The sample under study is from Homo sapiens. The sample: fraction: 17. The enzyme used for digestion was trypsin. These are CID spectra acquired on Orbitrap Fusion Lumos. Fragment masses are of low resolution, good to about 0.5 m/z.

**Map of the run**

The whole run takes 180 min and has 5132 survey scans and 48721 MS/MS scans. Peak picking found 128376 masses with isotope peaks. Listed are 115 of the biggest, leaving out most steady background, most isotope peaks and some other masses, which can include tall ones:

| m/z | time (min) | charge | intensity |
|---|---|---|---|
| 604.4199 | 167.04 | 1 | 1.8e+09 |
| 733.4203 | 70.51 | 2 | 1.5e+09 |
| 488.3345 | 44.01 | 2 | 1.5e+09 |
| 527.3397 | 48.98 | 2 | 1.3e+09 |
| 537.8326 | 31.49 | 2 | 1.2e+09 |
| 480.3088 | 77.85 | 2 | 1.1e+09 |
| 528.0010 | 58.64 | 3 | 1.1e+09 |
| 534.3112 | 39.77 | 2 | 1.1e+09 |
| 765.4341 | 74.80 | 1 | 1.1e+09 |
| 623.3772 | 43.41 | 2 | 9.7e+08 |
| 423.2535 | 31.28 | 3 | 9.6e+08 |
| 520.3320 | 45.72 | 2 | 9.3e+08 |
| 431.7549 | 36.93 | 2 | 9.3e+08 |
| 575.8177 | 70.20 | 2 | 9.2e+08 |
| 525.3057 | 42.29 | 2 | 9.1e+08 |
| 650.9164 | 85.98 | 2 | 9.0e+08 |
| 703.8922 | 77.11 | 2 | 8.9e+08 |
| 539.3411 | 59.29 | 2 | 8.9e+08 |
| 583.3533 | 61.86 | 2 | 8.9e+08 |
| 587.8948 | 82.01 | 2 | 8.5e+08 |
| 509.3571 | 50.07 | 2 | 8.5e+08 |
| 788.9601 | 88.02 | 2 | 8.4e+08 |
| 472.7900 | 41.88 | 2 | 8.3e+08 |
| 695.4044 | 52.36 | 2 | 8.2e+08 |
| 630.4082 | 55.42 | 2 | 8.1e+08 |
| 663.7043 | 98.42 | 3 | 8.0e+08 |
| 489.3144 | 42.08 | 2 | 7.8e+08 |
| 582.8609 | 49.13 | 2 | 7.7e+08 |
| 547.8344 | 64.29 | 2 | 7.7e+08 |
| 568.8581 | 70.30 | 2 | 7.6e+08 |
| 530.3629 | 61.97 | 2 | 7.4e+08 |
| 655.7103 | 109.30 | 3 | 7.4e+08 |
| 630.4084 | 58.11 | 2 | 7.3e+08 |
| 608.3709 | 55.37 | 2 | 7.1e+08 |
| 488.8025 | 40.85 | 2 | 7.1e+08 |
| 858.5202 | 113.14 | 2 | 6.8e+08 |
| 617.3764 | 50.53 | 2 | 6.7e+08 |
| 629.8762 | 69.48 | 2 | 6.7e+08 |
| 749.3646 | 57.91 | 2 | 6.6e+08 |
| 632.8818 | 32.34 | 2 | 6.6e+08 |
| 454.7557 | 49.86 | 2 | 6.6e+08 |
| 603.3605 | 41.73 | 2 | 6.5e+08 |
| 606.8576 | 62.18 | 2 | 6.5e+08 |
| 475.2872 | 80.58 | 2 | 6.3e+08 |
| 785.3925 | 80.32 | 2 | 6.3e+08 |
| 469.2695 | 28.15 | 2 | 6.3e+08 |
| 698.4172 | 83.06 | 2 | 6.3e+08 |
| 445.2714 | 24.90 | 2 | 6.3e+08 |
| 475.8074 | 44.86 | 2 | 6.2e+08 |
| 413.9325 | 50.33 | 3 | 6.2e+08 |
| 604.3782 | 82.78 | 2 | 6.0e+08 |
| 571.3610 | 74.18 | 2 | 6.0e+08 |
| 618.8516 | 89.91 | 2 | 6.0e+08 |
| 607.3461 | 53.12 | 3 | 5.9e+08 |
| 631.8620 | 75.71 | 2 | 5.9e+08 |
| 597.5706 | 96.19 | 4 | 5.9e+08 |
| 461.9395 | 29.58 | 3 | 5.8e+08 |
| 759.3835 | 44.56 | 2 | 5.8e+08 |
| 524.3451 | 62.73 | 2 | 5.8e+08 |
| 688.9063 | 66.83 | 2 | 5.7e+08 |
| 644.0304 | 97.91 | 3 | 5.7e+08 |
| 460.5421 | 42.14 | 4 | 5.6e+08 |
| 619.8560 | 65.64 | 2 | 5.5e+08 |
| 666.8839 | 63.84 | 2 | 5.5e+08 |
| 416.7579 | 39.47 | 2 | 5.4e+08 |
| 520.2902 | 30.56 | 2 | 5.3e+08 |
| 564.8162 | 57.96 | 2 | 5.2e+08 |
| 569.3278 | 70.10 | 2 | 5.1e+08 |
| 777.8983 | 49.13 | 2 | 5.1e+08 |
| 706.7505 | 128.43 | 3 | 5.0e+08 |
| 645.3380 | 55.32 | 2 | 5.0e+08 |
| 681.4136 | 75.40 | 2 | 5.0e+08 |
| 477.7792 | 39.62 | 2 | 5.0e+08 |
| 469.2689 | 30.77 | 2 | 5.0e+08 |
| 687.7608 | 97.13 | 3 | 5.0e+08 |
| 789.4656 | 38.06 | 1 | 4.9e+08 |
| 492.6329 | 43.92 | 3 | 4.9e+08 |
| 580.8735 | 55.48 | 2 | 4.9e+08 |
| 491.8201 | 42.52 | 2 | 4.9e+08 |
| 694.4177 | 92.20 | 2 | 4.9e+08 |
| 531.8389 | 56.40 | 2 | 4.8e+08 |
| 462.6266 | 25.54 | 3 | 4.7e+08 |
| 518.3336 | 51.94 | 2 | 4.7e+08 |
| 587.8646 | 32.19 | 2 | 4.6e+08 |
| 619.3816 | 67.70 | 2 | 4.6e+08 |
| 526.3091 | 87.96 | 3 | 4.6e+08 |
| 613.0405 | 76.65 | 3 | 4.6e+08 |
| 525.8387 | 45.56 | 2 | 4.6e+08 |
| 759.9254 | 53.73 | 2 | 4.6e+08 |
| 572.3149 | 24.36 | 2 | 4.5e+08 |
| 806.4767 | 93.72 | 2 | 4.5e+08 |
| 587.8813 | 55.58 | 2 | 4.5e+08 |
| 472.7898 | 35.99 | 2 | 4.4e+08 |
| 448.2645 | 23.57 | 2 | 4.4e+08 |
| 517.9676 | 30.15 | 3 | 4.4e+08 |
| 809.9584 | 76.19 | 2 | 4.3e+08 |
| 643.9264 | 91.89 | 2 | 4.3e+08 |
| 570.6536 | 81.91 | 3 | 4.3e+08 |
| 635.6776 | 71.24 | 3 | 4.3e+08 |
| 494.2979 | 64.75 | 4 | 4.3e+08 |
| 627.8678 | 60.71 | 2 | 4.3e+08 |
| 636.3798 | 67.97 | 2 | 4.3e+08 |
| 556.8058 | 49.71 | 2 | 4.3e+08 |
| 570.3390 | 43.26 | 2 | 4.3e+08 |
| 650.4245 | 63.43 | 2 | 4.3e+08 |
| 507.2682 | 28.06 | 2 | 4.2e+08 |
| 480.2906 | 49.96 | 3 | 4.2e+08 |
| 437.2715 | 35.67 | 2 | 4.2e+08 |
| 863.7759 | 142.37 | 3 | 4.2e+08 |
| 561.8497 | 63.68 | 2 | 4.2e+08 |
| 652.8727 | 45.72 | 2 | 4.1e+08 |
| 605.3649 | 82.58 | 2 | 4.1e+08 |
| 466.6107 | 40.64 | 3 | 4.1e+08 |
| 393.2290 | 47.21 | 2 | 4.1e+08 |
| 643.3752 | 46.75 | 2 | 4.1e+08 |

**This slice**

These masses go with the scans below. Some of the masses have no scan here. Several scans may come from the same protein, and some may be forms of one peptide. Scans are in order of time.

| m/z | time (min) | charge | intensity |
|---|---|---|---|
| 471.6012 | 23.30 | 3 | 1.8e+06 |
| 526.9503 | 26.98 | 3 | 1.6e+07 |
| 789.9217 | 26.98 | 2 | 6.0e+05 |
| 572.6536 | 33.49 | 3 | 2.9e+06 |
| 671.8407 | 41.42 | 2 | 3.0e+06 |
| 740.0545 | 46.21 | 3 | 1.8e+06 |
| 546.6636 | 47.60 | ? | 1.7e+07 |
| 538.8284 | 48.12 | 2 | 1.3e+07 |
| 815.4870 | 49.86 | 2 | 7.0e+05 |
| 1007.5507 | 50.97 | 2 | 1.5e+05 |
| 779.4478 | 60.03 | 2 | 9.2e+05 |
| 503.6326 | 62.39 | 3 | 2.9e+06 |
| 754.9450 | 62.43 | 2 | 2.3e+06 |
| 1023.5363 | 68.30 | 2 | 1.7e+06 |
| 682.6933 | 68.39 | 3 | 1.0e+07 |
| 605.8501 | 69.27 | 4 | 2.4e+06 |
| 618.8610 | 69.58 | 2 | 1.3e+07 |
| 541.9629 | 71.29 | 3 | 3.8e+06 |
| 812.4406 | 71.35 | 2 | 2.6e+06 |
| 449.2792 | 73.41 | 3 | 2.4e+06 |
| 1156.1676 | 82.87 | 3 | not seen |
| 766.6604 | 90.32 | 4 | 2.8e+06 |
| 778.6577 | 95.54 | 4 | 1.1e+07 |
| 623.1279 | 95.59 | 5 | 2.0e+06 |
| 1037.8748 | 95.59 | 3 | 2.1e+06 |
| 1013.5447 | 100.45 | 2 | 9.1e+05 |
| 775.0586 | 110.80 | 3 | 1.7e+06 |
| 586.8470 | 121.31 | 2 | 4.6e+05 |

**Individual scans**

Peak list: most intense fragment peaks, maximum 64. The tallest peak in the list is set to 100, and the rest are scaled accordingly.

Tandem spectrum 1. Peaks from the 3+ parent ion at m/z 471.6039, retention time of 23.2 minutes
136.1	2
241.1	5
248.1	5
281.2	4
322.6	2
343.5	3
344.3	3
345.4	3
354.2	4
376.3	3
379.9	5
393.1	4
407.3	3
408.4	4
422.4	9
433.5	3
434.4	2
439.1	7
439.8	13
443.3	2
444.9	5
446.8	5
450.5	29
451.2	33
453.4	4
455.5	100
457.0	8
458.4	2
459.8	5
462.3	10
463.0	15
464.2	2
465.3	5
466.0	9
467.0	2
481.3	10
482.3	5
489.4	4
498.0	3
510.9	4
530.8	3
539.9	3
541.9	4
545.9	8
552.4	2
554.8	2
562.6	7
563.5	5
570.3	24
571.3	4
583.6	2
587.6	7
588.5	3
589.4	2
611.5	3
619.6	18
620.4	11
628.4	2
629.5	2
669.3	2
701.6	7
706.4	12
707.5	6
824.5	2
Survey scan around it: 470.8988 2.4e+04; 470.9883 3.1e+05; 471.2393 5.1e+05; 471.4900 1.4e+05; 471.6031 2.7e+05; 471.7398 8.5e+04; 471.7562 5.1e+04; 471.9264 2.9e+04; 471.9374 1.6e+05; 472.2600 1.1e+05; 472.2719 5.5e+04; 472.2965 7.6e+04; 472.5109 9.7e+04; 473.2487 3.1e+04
Fragment matches:
455.5 → y(4)-H2O
570.3 → y(5)
619.6 → b(10)++
706.4 → b(5)
481.3 → b(3)
466.0 → p-H2O+++
422.4 → b(6)++
453.4 → a(3)
571.3 → y(5) M+1
Plausible peptides:
* (+229.16)-GPPPQHPLQGR (confidence 0.95)
Protein: Tetratricopeptide repeat protein 14 (TTC14, Q96N46)

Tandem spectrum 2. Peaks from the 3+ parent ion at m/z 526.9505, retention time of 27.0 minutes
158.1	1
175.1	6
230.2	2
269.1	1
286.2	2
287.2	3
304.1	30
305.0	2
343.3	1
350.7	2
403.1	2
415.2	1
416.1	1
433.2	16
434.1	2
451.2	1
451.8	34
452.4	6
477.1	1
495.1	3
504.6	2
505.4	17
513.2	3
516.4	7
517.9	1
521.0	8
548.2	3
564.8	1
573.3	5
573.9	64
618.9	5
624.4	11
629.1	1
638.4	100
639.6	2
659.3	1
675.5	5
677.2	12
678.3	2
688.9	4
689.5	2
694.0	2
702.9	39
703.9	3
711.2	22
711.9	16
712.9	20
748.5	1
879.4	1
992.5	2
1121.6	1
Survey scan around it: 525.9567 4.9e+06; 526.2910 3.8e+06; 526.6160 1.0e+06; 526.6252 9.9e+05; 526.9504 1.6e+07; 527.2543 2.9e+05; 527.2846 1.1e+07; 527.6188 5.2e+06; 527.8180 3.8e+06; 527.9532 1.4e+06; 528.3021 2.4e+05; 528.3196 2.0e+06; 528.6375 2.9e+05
Fragment matches:
638.4 → b(7)++
573.9 → b(6)++
702.9 → b(8)++
451.8 → b(4)++
304.1 → y(2)
433.2 → y(3)
677.2 → y(5)
521.0 → p-H2O+++
516.4 → b(5)++
175.1 → y(1)
618.9 → y(8)++
548.2 → y(4)
287.2 → y(2)-NH3
350.7 → b(2)++
434.1 → y(3) M+1
678.3 → y(5) M+1
343.3 → b(1)
879.4 → y(7)
Plausible peptides:
* (+229.16)-LK(+229.16)SDEDEER (confidence 0.99)
Protein: Peptidyl-prolyl cis-trans isomerase FKBP10 (FKBP10, Q96AY3)

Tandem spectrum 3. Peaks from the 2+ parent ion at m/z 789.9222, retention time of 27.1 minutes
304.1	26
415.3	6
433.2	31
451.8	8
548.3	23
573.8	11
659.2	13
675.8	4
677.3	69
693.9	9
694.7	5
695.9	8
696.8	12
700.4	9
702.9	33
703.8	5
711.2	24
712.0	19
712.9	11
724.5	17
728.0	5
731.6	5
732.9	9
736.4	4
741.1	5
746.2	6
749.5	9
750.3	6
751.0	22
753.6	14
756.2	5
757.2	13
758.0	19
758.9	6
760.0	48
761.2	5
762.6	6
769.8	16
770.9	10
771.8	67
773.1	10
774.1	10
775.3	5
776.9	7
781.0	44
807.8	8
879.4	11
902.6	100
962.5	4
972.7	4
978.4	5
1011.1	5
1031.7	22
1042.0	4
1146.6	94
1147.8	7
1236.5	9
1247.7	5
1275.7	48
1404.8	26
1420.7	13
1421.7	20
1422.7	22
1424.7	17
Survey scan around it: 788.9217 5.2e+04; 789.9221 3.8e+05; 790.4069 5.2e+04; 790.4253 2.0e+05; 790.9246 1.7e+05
The same neutral mass as scan 2, in a different charge state and at about the same time. Recurring here: that scan's b(4)++, b(6)++, b(8)++, y(2), y(3), y(4), y(5) and y(7).
Fragment matches:
902.6 → b(4)
1146.6 → b(6)
677.3 → y(5)
1275.7 → b(7)
781.0 → p-H2O++
702.9 → b(8)++
433.2 → y(3)
1404.8 → b(8)
304.1 → y(2)
548.3 → y(4)
1031.7 → b(5)
659.2 → y(5)-H2O
879.4 → y(7)
573.8 → b(6)++
1236.5 → y(8)
700.4 → b(2)
451.8 → b(4)++
1147.8 → b(6) M+1
415.3 → y(3)-H2O
1247.7 → a(7)
Plausible peptides:
* (+229.16)-LK(+229.16)SDEDEER (confidence 0.99)
Protein: Peptidyl-prolyl cis-trans isomerase FKBP10 (FKBP10, Q96AY3)

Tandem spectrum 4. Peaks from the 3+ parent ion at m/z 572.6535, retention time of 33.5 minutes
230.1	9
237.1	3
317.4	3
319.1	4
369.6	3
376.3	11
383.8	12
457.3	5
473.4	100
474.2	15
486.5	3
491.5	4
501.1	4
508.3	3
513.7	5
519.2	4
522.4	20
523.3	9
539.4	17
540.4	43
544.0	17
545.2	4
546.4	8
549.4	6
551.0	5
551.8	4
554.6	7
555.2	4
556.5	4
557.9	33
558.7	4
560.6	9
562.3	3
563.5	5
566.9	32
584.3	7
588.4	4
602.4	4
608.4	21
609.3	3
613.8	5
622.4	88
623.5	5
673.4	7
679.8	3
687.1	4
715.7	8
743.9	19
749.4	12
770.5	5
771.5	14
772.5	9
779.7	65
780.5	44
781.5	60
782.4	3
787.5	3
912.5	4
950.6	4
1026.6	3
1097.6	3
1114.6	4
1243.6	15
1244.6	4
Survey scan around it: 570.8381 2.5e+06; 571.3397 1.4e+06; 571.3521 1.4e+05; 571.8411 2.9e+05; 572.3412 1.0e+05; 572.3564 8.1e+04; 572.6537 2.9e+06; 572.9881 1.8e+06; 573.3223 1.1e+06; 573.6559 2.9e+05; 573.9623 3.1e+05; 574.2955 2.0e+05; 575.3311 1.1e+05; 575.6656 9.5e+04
Fragment matches:
473.4 → y(2)
622.4 → b(9)++
540.4 → y(7)++ or b(3)
557.9 → b(8)++
566.9 → p-H2O+++
522.4 → b(3)-H2O or b(7)++
1243.6 → b(9)
474.2 → y(2) M+1
383.8 → b(5)++
749.4 → b(5)-NH3
376.3 → y(1)
715.7 → y(10)++
673.4 → y(4)
584.3 → y(3)-H2O
602.4 → y(3)
1114.6 → b(8)
950.6 → y(6)
1244.6 → b(9) M+1
912.5 → b(6)-NH3
787.5 → y(5)
1026.6 → b(7)-NH3
Plausible peptides:
* (+229.16)-GPRPEYNAEPK(+229.16) (confidence 0.99)
Protein: Protein Shroom2 (SHROOM2, Q13796)

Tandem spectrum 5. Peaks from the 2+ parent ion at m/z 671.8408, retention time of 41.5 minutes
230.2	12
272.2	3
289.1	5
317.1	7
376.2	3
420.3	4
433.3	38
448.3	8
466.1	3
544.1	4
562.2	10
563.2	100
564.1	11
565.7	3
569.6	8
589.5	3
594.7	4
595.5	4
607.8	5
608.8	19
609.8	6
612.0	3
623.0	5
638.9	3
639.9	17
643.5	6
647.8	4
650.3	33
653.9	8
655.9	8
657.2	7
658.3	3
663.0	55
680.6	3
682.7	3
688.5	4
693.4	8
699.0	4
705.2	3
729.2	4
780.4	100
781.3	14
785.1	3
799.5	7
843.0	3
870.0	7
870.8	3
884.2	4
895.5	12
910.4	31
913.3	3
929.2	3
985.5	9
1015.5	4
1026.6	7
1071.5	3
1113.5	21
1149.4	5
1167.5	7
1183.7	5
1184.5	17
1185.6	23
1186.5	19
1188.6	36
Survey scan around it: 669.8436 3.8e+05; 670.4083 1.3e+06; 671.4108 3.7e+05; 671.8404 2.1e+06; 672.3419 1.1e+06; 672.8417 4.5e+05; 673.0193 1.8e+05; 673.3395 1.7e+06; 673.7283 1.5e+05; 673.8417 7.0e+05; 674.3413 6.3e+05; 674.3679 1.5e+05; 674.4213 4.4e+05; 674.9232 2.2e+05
Fragment matches:
563.2 → b(3)
780.4 → y(5)
663.0 → p-H2O++
433.3 → y(2)
650.3 → b(4)
910.4 → b(6)
895.5 → y(6)
564.1 → b(3) M+1
562.2 → y(3)
693.4 → y(4)
448.3 → b(2)
1026.6 → y(7)
317.1 → b(1)
420.3 → a(2)
376.2 → y(1)
Plausible peptides:
* (+229.16)-SMDSMEGK(+229.16) (confidence 0.99)
Protein: Tripartite motif-containing protein 29 (TRIM29, Q14134)

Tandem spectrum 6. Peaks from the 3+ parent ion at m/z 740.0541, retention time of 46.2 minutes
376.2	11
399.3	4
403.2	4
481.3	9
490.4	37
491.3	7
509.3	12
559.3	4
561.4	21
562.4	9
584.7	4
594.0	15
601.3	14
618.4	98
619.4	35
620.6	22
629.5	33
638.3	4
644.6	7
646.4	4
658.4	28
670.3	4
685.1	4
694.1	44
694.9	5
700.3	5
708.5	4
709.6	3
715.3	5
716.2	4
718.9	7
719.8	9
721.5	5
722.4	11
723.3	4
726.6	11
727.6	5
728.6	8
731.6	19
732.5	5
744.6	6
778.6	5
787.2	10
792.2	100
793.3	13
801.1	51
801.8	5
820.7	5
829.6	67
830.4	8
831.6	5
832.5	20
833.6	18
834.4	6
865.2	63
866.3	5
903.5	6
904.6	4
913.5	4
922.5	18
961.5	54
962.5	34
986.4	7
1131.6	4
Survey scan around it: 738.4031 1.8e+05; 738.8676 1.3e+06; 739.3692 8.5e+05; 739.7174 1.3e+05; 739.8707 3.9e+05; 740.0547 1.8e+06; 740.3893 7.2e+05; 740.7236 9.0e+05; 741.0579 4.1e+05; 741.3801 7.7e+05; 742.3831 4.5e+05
Fragment matches:
618.4 → y(4)
829.6 → b(14)++
865.2 → b(15)++
961.5 → b(7)
801.1 → b(13)++
694.1 → b(11)++
490.4 → y(2)
619.4 → y(4) M+1
962.5 → b(7) M+1
629.5 → y(10)++
658.4 → b(10)++
561.4 → y(3)
832.5 → y(6)
731.6 → y(5)
594.0 → b(9)++
601.3 → y(15)+++ or y(4)-NH3
376.2 → y(1)
562.4 → y(3) M+1
481.3 → b(7)++
491.3 → y(2) M+1
903.5 → y(7)
744.6 → b(12)++
732.5 → y(5) M+1
670.3 → b(4)
904.6 → y(7) M+1
Plausible peptides:
* (+229.16)-TSHDYGAPQEATLGANK(+229.16) (confidence 0.99)
Protein: Peptidyl-prolyl cis-trans isomerase FKBP10 (FKBP10, Q96AY3)

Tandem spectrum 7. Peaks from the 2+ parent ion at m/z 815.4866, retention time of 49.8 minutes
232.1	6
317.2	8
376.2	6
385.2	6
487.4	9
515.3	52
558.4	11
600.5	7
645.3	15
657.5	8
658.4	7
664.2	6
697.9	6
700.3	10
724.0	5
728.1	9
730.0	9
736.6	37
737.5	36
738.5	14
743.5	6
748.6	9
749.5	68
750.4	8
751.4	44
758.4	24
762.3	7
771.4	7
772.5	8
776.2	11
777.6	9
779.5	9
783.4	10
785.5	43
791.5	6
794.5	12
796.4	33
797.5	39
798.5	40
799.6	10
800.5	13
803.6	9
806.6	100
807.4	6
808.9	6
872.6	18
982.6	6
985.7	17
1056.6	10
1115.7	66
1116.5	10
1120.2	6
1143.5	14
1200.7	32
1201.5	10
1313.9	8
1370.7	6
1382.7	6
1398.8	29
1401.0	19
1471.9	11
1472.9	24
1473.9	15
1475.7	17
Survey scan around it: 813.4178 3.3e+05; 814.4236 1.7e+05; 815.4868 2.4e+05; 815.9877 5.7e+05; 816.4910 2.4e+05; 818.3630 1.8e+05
Fragment matches:
806.6 → p-H2O++
1115.7 → b(7)
515.3 → y(5)
1200.7 → y(10)
1398.8 → b(10)
758.4 → b(6)
872.6 → y(6)
985.7 → y(7)
645.3 → b(5)
558.4 → b(7)++
1056.6 → y(8)
487.4 → b(3)
317.2 → b(1)
657.5 → y(11)++
1313.9 → y(11)
232.1 → y(2)
Plausible peptides:
* (+229.16)-SLGSALK(+229.16)PGEGR (confidence 0.99)
Protein: Tripartite motif-containing protein 29 (TRIM29, Q14134)

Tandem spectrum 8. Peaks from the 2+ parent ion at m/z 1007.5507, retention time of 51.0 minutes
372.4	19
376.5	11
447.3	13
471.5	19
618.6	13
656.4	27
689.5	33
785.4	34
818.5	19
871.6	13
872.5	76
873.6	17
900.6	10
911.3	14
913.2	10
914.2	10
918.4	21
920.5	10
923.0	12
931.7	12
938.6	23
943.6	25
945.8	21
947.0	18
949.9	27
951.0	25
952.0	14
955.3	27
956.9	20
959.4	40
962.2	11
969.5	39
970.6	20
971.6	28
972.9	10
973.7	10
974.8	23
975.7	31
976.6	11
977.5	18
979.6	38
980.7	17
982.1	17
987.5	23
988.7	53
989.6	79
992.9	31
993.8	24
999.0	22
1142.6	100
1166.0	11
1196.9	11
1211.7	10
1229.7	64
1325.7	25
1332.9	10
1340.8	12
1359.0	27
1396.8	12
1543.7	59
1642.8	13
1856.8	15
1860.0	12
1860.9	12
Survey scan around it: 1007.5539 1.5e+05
Fragment matches:
1142.6 → y(10)
872.5 → b(7)
1229.7 → y(11)
1543.7 → y(14)
988.7 → y(8)
969.5 → b(8)
785.4 → b(6)
689.5 → y(5)
971.6 → y(8)-NH3
656.4 → b(5)
1325.7 → b(12)
818.5 → y(6)
372.4 → b(2)
873.6 → b(7) M+1
447.3 → y(2)
1642.8 → y(15)
931.7 → y(7)
1396.8 → b(13)
1211.7 → y(11)-H2O
Plausible peptides:
* (+229.16)-AAVGQESPGGLEAGNAK(+229.16) (confidence 0.99)
Protein: Sister chromatid cohesion protein PDS5 homolog A (PDS5A, Q29RF7)

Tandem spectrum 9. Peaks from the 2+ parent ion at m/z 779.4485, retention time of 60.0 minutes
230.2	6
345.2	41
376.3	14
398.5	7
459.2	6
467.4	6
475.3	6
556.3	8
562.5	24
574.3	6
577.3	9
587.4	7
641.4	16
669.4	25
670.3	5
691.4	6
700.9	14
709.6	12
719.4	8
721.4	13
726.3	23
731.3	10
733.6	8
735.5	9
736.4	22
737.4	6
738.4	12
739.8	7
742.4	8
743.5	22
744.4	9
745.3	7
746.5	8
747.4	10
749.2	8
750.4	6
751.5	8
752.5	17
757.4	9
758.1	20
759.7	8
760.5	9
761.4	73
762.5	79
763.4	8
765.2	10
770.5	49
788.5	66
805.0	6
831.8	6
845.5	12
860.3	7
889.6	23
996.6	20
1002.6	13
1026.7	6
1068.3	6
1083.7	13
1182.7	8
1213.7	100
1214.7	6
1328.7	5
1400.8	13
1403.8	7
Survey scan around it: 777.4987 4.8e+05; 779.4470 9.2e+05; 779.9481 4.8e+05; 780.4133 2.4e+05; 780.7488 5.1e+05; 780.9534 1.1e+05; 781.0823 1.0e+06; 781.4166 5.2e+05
Fragment matches:
1213.7 → y(9)
788.5 → y(5)
770.5 → p-H2O++
345.2 → b(1)
669.4 → b(4)
562.5 → y(3)
889.6 → y(6)
996.6 → b(7)
752.5 → b(5)-H2O
641.4 → a(4)
376.3 → y(1)
1083.7 → b(8)
1002.6 → y(7)
1182.7 → b(9)
556.3 → b(3)
742.4 → a(5)
1214.7 → y(9) M+1
691.4 → y(4)
475.3 → y(2)
670.3 → b(4) M+1
Plausible peptides:
* (+229.16)-DPNLTPESVK(+229.16) (confidence 0.99)
Protein: TELO2-interacting protein 2 (TTI2, Q6NXR4)

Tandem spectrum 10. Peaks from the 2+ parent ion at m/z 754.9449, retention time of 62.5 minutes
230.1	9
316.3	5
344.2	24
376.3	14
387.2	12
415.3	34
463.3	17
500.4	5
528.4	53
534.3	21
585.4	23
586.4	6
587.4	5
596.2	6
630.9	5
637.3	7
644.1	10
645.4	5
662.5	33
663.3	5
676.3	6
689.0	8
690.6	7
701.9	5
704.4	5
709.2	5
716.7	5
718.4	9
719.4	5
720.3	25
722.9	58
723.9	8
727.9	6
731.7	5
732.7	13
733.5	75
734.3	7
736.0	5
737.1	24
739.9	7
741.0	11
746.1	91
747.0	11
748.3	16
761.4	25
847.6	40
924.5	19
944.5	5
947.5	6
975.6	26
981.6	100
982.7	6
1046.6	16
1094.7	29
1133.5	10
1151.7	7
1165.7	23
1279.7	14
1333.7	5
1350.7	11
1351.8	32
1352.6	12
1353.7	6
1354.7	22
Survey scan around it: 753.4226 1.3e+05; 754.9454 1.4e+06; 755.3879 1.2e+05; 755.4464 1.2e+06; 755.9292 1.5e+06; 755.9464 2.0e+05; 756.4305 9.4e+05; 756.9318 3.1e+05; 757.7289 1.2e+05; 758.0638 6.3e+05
Fragment matches:
981.6 → y(7)
746.1 → p-H2O++
528.4 → b(3)
847.6 → b(6)
415.3 → b(2)
662.5 → y(4)
1094.7 → y(8)
975.6 → b(7)
761.4 → y(5)
344.2 → b(1)
1165.7 → y(9)
585.4 → b(4)
534.3 → y(3)
924.5 → y(6)
463.3 → y(2)
748.3 → b(5)
1046.6 → b(8)
376.3 → y(1)
387.2 → a(2)
1133.5 → b(9)
947.5 → a(7)
982.7 → y(7) M+1
586.4 → b(4) M+1
316.3 → a(1)
663.3 → y(4) M+1
645.4 → y(4)-NH3
500.4 → a(3)
Plausible peptides:
* (+229.16)-NALGYVQASK(+229.16) (confidence 0.99)
Protein: NudC domain-containing protein 1 (NUDCD1, Q96RS6)

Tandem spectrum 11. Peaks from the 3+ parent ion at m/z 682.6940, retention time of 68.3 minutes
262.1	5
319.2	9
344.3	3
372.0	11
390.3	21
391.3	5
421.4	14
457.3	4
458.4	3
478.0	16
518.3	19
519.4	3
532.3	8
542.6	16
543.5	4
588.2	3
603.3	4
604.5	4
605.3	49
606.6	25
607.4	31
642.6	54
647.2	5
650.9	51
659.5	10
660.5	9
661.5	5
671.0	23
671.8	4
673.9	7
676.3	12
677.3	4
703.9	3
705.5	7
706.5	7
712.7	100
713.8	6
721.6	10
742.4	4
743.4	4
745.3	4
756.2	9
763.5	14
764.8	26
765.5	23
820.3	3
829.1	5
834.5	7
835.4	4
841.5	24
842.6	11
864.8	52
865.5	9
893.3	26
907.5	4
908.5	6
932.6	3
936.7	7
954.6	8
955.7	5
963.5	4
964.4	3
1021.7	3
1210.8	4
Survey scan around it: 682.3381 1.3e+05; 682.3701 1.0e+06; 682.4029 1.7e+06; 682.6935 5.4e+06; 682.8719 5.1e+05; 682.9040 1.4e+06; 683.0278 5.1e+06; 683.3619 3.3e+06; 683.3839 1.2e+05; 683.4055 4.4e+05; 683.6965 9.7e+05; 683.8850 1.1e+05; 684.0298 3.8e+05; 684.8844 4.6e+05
Fragment matches:
712.7 → b(12)-H2O++
642.6 → b(10)++
864.8 → b(15)++
605.3 → y(6)
893.3 → b(16)++
764.8 → b(13)++
841.5 → b(6)
390.3 → y(4)
518.3 → y(5)
478.0 → b(7)++
421.4 → b(6)++
763.5 → y(8)
676.3 → y(7)
842.6 → b(6) M+1
372.0 → b(5)++
721.6 → b(12)++
319.2 → y(3)
756.2 → b(13)-H2O++
954.6 → b(7)
532.3 → b(3)
834.5 → y(9)
955.7 → b(7) M+1
262.1 → y(2)
829.1 → b(14)++
391.3 → y(4) M+1
677.3 → y(7) M+1
745.3 → y(8)-H2O
742.4 → b(5)
603.3 → y(12)++
963.5 → y(10)
835.4 → y(9) M+1
519.4 → y(5) M+1
964.4 → y(10) M+1
Plausible peptides:
* (+229.16)-TSNPLVLEEASASQAGSR (confidence 0.99)
Protein: ATP-binding cassette sub-family F member 3 (ABCF3, Q9NUQ8)

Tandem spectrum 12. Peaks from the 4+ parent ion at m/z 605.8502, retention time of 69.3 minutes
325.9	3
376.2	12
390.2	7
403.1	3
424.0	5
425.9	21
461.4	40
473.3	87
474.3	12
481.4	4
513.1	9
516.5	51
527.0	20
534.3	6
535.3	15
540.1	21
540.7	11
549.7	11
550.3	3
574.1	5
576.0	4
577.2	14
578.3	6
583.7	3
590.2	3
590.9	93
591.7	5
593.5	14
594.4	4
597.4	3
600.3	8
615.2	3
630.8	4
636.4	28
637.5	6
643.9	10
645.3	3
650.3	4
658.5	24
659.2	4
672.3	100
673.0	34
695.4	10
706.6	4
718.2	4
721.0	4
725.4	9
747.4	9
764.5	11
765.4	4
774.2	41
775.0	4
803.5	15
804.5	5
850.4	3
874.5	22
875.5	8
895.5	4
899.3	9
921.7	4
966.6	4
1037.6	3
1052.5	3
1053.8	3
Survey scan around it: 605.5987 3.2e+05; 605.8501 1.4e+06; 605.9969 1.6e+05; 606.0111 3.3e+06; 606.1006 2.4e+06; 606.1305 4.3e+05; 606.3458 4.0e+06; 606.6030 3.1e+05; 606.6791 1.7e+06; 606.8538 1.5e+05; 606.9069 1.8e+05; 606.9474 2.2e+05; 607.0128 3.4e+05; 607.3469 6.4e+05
Fragment matches:
516.5 → y(9)+++
774.2 → y(9)++
874.5 → b(6)
540.1 → y(10)+++
803.5 → b(5)
577.2 → b(3)
593.5 → y(6)++
376.2 → y(1)
643.9 → y(7)++
725.4 → y(8)++
875.5 → b(6) M+1
578.3 → b(3) M+1
804.5 → b(5) M+1
966.6 → b(13)++
Plausible peptides:
* (+229.16)-IYAPEAPYTSHDK(+229.16)LK(+229.16) (confidence 0.99)
Protein: Sister chromatid cohesion protein PDS5 homolog A (PDS5A, Q29RF7)

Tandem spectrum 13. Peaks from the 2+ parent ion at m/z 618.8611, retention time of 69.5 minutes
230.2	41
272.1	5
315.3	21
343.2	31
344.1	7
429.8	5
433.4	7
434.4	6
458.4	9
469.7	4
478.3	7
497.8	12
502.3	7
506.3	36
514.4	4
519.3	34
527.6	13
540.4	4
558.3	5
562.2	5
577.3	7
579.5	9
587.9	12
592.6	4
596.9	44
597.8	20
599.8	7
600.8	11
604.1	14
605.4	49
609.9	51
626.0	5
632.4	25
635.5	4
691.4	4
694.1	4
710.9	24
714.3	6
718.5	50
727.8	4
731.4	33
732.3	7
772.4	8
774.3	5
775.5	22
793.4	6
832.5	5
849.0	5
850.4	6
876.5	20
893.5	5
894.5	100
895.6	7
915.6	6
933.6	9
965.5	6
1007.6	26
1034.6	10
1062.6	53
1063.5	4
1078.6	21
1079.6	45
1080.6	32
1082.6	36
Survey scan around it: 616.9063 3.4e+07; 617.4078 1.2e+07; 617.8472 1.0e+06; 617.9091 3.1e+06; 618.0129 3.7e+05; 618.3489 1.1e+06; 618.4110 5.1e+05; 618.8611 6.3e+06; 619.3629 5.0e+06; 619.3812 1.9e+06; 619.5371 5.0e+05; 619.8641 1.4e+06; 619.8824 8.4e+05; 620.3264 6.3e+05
Fragment matches:
894.5 → y(8)
1062.6 → b(8)
609.9 → p-H2O++
718.5 → b(4)
605.4 → b(3)
506.3 → b(2)
519.3 → y(5)
731.4 → y(7)
343.2 → b(1)
632.4 → y(6)
775.5 → b(5)
315.3 → a(1)
876.5 → b(6) or y(8)-H2O
1034.6 → a(8)
933.6 → b(7)
732.3 → y(7) M+1
577.3 → a(3)
478.3 → a(2)
502.3 → y(5)-NH3
895.6 → y(8) M+1
915.6 → b(7)-H2O
714.3 → y(7)-NH3
1063.5 → b(8) M+1
Plausible peptides:
* (+229.16)-LYVIGTGER (confidence 0.99)
Protein: NudC domain-containing protein 1 (NUDCD1, Q96RS6)

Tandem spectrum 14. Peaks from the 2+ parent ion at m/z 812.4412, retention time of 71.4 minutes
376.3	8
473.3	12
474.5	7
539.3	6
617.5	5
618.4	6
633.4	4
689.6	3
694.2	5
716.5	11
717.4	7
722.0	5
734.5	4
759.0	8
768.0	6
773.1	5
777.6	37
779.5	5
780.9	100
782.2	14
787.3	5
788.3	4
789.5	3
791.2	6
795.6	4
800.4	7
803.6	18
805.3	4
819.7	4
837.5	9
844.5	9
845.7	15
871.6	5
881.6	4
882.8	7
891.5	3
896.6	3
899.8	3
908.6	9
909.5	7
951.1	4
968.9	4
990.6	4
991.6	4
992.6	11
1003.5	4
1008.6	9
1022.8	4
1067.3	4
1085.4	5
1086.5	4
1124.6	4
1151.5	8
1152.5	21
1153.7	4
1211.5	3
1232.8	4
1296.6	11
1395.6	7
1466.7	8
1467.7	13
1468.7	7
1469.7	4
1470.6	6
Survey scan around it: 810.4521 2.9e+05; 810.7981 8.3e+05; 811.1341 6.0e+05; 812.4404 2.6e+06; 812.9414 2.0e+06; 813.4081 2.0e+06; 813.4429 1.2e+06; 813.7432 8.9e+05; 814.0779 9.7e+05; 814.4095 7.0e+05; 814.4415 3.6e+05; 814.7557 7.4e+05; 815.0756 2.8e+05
Fragment matches:
803.6 → p-H2O++
473.3 → y(2)
716.5 → b(5)
908.6 → y(5)
844.5 → b(6)
1151.5 → b(8)
376.3 → y(1)
617.5 → b(4)
991.6 → b(7)
633.4 → y(3)
990.6 → y(6)-NH3
891.5 → y(5)-NH3
Plausible peptides:
* (+229.16)-VGC(+57.02)AVQFC(+57.02)PK(+229.16) (confidence 0.90)
Protein: Glioma pathogenesis-related protein 1 (GLIPR1, P48060)

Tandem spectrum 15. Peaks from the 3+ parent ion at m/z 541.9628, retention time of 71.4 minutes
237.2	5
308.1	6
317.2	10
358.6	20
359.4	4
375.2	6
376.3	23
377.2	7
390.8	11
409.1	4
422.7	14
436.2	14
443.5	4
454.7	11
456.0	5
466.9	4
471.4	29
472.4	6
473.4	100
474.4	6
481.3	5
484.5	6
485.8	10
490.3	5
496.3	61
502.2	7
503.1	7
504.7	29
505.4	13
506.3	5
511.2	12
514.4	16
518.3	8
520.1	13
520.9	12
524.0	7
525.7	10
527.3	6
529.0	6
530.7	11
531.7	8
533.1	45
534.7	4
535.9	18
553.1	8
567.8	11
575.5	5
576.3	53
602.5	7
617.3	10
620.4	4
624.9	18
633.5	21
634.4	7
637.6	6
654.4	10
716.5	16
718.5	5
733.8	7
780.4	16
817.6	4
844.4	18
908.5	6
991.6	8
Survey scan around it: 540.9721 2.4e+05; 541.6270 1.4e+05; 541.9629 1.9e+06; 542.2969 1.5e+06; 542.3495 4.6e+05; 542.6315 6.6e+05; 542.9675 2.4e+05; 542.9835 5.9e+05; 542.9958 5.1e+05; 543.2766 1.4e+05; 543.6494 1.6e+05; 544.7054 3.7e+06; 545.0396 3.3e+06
The same neutral mass as scan 14, at another charge and at about the same time. Shared peaks include scan 14's b(4), b(5), b(6), b(7), y(1), y(2), y(3) and y(5).
Fragment matches:
473.4 → y(2)
496.3 → b(7)++
576.3 → b(8)++
504.7 → y(6)++
376.3 → y(1)
633.5 → y(3)
358.6 → b(5)++
624.9 → b(9)++
844.4 → b(6)
716.5 → b(5)
780.4 → y(4)
422.7 → b(6)++
454.7 → y(5)++
390.8 → y(4)++
317.2 → y(3)++
617.3 → b(4)
518.3 → a(3)
991.6 → b(7)
377.2 → y(1) M+1
634.4 → y(3) M+1
908.5 → y(5)
474.4 → y(2) M+1
237.2 → y(2)++
Plausible peptides:
* (+229.16)-VGC(+57.02)AVQFC(+57.02)PK(+229.16) (confidence 0.99)
Protein: Glioma pathogenesis-related protein 1 (GLIPR1, P48060)

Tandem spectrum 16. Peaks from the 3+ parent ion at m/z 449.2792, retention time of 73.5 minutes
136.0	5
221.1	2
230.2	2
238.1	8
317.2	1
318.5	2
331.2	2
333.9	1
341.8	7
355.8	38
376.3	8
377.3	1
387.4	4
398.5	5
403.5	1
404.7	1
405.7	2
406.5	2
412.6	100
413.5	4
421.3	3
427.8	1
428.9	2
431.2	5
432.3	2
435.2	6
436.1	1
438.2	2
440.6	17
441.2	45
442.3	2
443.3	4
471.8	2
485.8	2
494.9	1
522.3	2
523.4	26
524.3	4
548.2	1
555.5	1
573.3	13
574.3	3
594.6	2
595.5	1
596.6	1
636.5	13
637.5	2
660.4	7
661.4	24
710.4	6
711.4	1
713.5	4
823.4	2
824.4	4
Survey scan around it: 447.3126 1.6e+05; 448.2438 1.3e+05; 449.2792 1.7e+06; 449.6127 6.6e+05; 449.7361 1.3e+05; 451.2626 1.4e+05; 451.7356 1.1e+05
Fragment matches:
412.6 → b(5)++
355.8 → b(4)++
523.4 → y(2)
573.3 → b(3)
636.5 → y(3)
376.3 → y(1)
710.4 → b(4)
524.3 → y(2) M+1
387.4 → y(4)++
574.3 → b(3) M+1
637.5 → y(3) M+1
331.2 → a(1)
711.4 → b(4) M+1
377.3 → y(1) M+1
Plausible peptides:
* (+229.16)-ETLHLFK(+229.16) (confidence 0.98)
Protein: SCL-interrupting locus protein (STIL, Q15468)

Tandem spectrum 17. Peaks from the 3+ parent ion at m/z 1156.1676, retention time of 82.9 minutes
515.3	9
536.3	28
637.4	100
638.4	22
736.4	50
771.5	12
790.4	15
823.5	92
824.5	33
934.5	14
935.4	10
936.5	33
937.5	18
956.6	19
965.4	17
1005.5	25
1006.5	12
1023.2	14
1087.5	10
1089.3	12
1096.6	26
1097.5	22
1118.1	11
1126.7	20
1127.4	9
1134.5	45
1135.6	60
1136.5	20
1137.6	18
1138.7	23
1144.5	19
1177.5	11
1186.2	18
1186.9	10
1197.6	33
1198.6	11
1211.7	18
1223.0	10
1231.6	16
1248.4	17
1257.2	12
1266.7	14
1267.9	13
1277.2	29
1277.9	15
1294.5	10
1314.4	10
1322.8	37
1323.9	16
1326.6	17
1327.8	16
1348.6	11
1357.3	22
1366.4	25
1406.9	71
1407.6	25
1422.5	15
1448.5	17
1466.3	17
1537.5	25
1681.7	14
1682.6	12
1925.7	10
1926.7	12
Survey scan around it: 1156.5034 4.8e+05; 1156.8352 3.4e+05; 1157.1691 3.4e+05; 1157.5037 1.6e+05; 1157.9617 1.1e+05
Fragment matches:
637.4 → y(3)
823.5 → y(5)
1406.9 → b(23)-H2O++
1135.6 → b(18)++
736.4 → y(4)
1134.5 → b(8)
1322.8 → b(21)++
824.5 → y(5) M+1
936.5 → y(6)
1197.6 → y(8)
536.3 → y(2)
1096.6 → y(7)
1005.5 → b(7)
1537.5 → b(11)
638.4 → y(3) M+1
1097.5 → y(7) M+1
1357.3 → b(22)-H2O++
956.6 → y(15)-H2O++
937.5 → y(6) M+1
1186.2 → b(19)++
965.4 → y(15)++
1466.3 → b(24)++
1326.6 → y(9)
1231.6 → y(19)++
1422.5 → b(10)
790.4 → b(4)
1023.2 → y(16)++
1681.7 → b(13)
934.5 → b(6)
1006.5 → b(7) M+1
1926.7 → b(15) M+1
771.5 → y(11)++
1682.6 → b(13) M+1
1198.6 → y(8) M+1
1294.5 → b(9)
1925.7 → b(15)
1087.5 → y(17)++
935.4 → b(6) M+1
515.3 → b(2)
Plausible peptides:
* (+229.16)-WVC(+57.02)DGSAEC(+57.02)QDGSDESQETC(+57.02)LSVTC(+57.02)K(+229.16) (confidence 0.99)
Protein: Low-density lipoprotein receptor (LDLR, P01130)

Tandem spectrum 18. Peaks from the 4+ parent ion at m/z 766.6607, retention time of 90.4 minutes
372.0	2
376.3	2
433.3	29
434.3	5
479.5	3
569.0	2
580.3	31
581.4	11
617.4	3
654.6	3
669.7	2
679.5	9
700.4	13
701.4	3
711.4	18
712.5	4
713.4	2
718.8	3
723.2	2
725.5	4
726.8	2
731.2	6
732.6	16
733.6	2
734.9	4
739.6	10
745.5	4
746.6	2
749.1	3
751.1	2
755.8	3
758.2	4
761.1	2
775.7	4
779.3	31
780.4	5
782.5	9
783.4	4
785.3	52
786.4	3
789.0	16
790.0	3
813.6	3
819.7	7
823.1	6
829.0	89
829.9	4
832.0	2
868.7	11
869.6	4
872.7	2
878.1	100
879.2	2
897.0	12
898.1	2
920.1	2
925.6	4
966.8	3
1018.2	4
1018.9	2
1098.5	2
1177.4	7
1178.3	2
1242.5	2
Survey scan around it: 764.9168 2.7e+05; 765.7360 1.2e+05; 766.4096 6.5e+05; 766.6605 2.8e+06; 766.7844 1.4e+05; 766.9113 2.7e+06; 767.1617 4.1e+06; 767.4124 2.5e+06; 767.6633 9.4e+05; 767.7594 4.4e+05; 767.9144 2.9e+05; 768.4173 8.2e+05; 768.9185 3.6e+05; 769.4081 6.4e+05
Fragment matches:
878.1 → b(19)+++
829.0 → b(18)+++
785.3 → b(17)+++
580.3 → y(3)
433.3 → y(2)
711.4 → y(4)
732.6 → b(15)+++
789.0 → y(17)+++
700.4 → b(4)
581.4 → y(3) M+1
782.5 → y(5)
679.5 → b(14)+++
1177.4 → b(17)++
434.3 → y(2) M+1
783.4 → y(5) M+1
925.6 → b(12)++
1018.2 → b(14)++
712.5 → y(4) M+1
701.4 → b(4) M+1
654.6 → b(7)++
813.6 → b(5)
376.3 → y(1)
Plausible peptides:
* (+229.16)-ELLDLHK(+229.16)QPTSEANC(+57.02)SAMFGK(+229.16) (confidence 0.99)
Protein: Sister chromatid cohesion protein PDS5 homolog A (PDS5A, Q29RF7)

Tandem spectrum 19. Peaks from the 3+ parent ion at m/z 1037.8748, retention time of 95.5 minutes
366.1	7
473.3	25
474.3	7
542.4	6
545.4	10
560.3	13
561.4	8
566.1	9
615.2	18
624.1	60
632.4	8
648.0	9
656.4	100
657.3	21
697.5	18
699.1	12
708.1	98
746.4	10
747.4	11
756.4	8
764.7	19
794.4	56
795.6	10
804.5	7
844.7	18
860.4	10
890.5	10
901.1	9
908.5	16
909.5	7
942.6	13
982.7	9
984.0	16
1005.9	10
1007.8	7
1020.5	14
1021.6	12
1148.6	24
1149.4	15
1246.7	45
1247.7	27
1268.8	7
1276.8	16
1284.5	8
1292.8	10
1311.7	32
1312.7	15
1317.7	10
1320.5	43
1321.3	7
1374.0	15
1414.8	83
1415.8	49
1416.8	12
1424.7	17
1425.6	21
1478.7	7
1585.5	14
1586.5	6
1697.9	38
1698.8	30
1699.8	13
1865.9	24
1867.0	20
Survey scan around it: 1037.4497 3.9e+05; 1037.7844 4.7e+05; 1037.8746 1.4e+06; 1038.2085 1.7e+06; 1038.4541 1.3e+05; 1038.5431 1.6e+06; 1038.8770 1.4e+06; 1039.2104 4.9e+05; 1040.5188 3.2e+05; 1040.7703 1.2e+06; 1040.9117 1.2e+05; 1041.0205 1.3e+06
Fragment matches:
656.4 → b(10)++
708.1 → y(11)++
1414.8 → y(11)
624.1 → y(9)++
794.4 → y(5)
1415.8 → y(11) M+1
1246.7 → y(9)
1320.5 → b(22)++
1697.9 → b(13)
1311.7 → b(10)
1698.8 → b(13) M+1
1247.7 → y(9) M+1
473.3 → y(2)
1865.9 → b(15)
1148.6 → b(9)
1867.0 → b(15) M+1
697.5 → y(4)
844.7 → y(13)++
1424.7 → b(11)
908.5 → y(6)
1276.8 → b(21)++
1149.4 → b(9) M+1
1312.7 → b(10) M+1
1020.5 → b(8)
560.3 → y(3)
795.6 → y(5) M+1
1317.7 → y(10)
545.4 → b(3)
746.4 → b(5)
860.4 → b(7)
890.5 → y(6)-H2O
901.1 → y(14)++
982.7 → y(15)++
632.4 → b(4)
1284.5 → y(21)++
474.3 → y(2) M+1
909.5 → y(6) M+1
542.4 → y(3)-H2O
Plausible peptides:
* (+229.16)-TTLSNGGC(+57.02)QYLC(+57.02)LPAPQINPHSPK(+229.16) (confidence 0.99)
Protein: Low-density lipoprotein receptor (LDLR, P01130)

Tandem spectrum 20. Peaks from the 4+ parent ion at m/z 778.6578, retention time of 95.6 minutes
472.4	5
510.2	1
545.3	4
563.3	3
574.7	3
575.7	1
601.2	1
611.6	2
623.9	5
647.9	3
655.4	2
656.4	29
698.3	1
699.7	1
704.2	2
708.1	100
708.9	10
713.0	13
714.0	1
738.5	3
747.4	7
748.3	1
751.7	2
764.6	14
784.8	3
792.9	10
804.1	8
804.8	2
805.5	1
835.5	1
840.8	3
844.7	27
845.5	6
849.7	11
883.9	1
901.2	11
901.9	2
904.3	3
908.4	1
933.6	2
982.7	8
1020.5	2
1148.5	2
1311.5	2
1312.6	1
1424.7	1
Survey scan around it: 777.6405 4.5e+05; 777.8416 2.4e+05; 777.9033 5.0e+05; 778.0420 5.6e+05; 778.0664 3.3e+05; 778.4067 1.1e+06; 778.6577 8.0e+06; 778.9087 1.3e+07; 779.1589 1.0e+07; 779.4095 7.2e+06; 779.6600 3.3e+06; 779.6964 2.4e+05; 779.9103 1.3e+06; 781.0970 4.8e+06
The same neutral mass as scan 19, in a different charge state and at about the same time. Shared peaks include that scan's b(3), b(9), b(10)++, y(9)++, y(11)++, y(13)++, y(14)++ and y(15)++.
Fragment matches:
708.1 → y(11)++
656.4 → b(10)++
844.7 → y(13)++
764.6 → y(12)++
713.0 → b(11)++
849.7 → b(13)++
901.2 → y(14)++
792.9 → b(12)++
982.7 → y(15)++
623.9 → y(9)++
545.3 → b(3)
563.3 → y(13)+++
1148.5 → b(9)
655.4 → y(15)+++
Plausible peptides:
* (+229.16)-TTLSNGGC(+57.02)QYLC(+57.02)LPAPQINPHSPK(+229.16) (confidence 0.90)
Protein: Low-density lipoprotein receptor (LDLR, P01130)

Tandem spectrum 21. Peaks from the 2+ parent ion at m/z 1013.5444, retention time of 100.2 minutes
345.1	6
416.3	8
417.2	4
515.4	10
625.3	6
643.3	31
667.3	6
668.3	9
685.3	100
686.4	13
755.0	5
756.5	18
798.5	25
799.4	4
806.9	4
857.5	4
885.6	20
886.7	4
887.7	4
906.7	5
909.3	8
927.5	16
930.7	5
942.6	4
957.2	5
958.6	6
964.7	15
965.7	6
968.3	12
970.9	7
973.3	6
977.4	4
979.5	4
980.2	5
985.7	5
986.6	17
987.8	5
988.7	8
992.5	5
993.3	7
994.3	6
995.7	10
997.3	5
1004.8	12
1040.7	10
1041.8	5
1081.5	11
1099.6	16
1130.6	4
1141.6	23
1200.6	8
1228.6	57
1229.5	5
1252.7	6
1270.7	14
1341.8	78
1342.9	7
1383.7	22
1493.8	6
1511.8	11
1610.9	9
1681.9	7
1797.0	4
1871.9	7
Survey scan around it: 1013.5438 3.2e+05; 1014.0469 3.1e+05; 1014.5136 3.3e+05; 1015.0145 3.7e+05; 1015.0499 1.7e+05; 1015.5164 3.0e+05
Fragment matches:
685.3 → y(6)
1341.8 → b(10)
1228.6 → b(9)
643.3 → b(4)
798.5 → y(7)
1141.6 → y(10)
1383.7 → y(12)
885.6 → b(6)
756.5 → b(5) or y(13)++
986.6 → b(7)
927.5 → y(8)
1099.6 → b(8)
1270.7 → y(11)
686.4 → y(6) M+1
1004.8 → p-H2O++
1081.5 → b(8)-H2O
1511.8 → y(13)
1040.7 → y(9)
515.4 → b(3)
668.3 → y(6)-NH3
1610.9 → y(14)
416.3 → b(2)
1200.6 → a(9)
1342.9 → b(10) M+1
1681.9 → y(15)
958.6 → a(7)
345.1 → b(1)
625.3 → b(4)-H2O
1252.7 → y(11)-H2O
1493.8 → y(13)-H2O
667.3 → y(6)-H2O
1229.5 → b(9) M+1
1041.8 → y(9) M+1
857.5 → a(6)
886.7 → b(6) M+1
799.4 → y(7) M+1
Plausible peptides:
* (+229.16)-DAVQLETLELPPGC(+57.02)VR (confidence 0.99)
Protein: Peptidyl-prolyl cis-trans isomerase FKBP10 (FKBP10, Q96AY3)

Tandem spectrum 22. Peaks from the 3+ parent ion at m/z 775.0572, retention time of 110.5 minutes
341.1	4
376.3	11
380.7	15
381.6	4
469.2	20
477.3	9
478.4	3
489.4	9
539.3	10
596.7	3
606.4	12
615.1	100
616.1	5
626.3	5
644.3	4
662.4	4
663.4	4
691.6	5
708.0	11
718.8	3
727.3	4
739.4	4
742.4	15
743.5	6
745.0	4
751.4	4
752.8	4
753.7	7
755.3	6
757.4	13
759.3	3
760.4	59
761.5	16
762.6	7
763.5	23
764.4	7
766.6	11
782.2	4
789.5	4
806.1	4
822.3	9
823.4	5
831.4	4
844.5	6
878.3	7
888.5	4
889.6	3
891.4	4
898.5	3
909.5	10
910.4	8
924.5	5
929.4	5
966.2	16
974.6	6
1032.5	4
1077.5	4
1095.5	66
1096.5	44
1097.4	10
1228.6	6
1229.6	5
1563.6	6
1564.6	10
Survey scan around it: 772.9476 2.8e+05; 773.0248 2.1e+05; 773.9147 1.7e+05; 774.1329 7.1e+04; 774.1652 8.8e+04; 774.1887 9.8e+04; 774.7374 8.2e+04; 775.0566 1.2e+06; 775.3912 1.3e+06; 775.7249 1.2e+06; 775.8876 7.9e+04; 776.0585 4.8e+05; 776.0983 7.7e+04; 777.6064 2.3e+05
Fragment matches:
615.1 → y(8)++
1095.5 → b(7)
760.4 → y(4)
1096.5 → b(7) M+1
761.5 → y(4) M+1
742.4 → y(4)-H2O or y(10)-H2O++
380.7 → y(4)++
376.3 → y(1)
708.0 → y(9)++
539.3 → b(7)-H2O++
909.5 → b(6)
822.3 → b(5)
477.3 → y(2)
1563.6 → b(11)
844.5 → y(12)++
1228.6 → y(8)
1229.6 → y(8) M+1
823.4 → b(5) M+1
1077.5 → b(7)-H2O
891.4 → b(6)-H2O
751.4 → y(10)++
888.5 → y(5)
478.4 → y(2) M+1
Plausible peptides:
* (+229.16)-FC(+57.02)VGESWPQDQPWTK(+229.16) (confidence 0.99)
Protein: Interferon regulatory factor 3 (IRF3, Q14653)

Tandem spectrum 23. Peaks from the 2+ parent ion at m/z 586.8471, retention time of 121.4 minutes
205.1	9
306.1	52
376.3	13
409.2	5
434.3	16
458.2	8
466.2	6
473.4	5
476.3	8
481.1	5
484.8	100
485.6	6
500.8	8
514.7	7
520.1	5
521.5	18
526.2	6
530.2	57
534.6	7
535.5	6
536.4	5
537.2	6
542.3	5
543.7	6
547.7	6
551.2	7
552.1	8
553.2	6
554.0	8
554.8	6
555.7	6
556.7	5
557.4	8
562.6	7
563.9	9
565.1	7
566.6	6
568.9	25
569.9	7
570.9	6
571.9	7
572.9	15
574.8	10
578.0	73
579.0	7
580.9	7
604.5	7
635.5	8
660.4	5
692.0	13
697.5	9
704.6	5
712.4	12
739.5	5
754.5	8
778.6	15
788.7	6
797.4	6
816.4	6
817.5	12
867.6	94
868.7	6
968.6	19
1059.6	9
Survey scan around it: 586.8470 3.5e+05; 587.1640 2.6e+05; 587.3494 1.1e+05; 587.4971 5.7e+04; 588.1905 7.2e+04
Fragment matches:
867.6 → b(7)
578.0 → p-H2O++
306.1 → y(2)
968.6 → b(8)
697.5 → b(5)
205.1 → y(1)
458.2 → y(4)-H2O
754.5 → b(6)
476.3 → y(4)
868.7 → b(7) M+1
739.5 → y(7)-H2O
660.4 → y(6)
Plausible peptides:
* (+229.16)-VSPALGITW (confidence 0.98)
Protein: DNA repair protein XRCC3 (XRCC3, O43542)

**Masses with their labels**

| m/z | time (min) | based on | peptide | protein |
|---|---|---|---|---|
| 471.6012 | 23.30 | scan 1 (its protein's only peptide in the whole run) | (+229.16)-GPPPQHPLQGR | TTC14 (rests on one peptide) |
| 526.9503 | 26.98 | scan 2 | (+229.16)-LK(+229.16)SDEDEER | FKBP10 |
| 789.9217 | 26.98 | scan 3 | (+229.16)-LK(+229.16)SDEDEER | FKBP10 |
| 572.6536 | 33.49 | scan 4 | (+229.16)-GPRPEYNAEPK(+229.16) | SHROOM2 |
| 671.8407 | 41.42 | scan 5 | (+229.16)-SMDSMEGK(+229.16) | TRIM29 |
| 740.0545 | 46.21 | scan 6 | (+229.16)-TSHDYGAPQEATLGANK(+229.16) | FKBP10 |
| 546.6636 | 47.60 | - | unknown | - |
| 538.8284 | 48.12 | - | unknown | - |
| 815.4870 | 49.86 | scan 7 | (+229.16)-SLGSALK(+229.16)PGEGR | TRIM29 |
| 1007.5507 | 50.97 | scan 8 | (+229.16)-AAVGQESPGGLEAGNAK(+229.16) | PDS5A |
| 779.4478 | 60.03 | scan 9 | (+229.16)-DPNLTPESVK(+229.16) | TTI2 |
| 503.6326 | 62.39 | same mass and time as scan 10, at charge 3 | (+229.16)-NALGYVQASK(+229.16) | NUDCD1 |
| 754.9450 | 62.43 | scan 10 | (+229.16)-NALGYVQASK(+229.16) | NUDCD1 |
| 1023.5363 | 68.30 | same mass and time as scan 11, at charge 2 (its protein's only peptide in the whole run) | (+229.16)-TSNPLVLEEASASQAGSR | ABCF3 (rests on one peptide) |
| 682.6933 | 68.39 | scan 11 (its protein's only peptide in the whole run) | (+229.16)-TSNPLVLEEASASQAGSR | ABCF3 (rests on one peptide) |
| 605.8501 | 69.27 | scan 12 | (+229.16)-IYAPEAPYTSHDK(+229.16)LK(+229.16) | PDS5A |
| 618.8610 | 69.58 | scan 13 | (+229.16)-LYVIGTGER | NUDCD1 |
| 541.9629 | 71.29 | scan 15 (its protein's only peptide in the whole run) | (+229.16)-VGC(+57.02)AVQFC(+57.02)PK(+229.16) | GLIPR1 (rests on one peptide) |
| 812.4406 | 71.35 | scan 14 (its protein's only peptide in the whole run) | (+229.16)-VGC(+57.02)AVQFC(+57.02)PK(+229.16) | GLIPR1 (rests on one peptide) |
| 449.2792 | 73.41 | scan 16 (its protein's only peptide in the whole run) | (+229.16)-ETLHLFK(+229.16) | STIL (rests on one peptide) |
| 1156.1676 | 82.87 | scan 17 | (+229.16)-WVC(+57.02)DGSAEC(+57.02)QDGSDESQETC(+57.02)LSVTC(+57.02)K(+229.16) | LDLR |
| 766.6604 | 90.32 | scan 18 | (+229.16)-ELLDLHK(+229.16)QPTSEANC(+57.02)SAMFGK(+229.16) | PDS5A |
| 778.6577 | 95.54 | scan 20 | (+229.16)-TTLSNGGC(+57.02)QYLC(+57.02)LPAPQINPHSPK(+229.16) | LDLR |
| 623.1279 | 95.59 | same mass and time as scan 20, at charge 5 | (+229.16)-TTLSNGGC(+57.02)QYLC(+57.02)LPAPQINPHSPK(+229.16) | LDLR |
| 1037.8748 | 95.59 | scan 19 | (+229.16)-TTLSNGGC(+57.02)QYLC(+57.02)LPAPQINPHSPK(+229.16) | LDLR |
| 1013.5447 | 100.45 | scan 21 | (+229.16)-DAVQLETLELPPGC(+57.02)VR | FKBP10 |
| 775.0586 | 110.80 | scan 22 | (+229.16)-FC(+57.02)VGESWPQDQPWTK(+229.16) | IRF3 |
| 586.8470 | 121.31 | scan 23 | (+229.16)-VSPALGITW | XRCC3 |

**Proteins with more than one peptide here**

- Scans 2, 3, 6 and 21: 3 peptides of Peptidyl-prolyl cis-trans isomerase FKBP10 (FKBP10, Q96AY3). These scans cover residues 266-281, 418-434 and 569-577 of its 582 residues.
- Scans 5 and 7: 2 peptides of Tripartite motif-containing protein 29 (TRIM29, Q14134). These scans cover residues 55-66 and 95-102 of its 588 residues.
- Scans 8, 12 and 18: 3 peptides of Sister chromatid cohesion protein PDS5 homolog A (PDS5A, Q29RF7). These scans cover residues 100-114, 518-538 and 1299-1315 of its 1337 residues.
- Scans 10 and 13: 2 peptides of NudC domain-containing protein 1 (NUDCD1, Q96RS6). These scans cover residues 136-144 and 484-493 of its 583 residues.
- Scans 17, 19 and 20: 2 peptides of Low-density lipoprotein receptor (LDLR, P01130). These scans cover residues 44-69 and 670-693 of its 860 residues.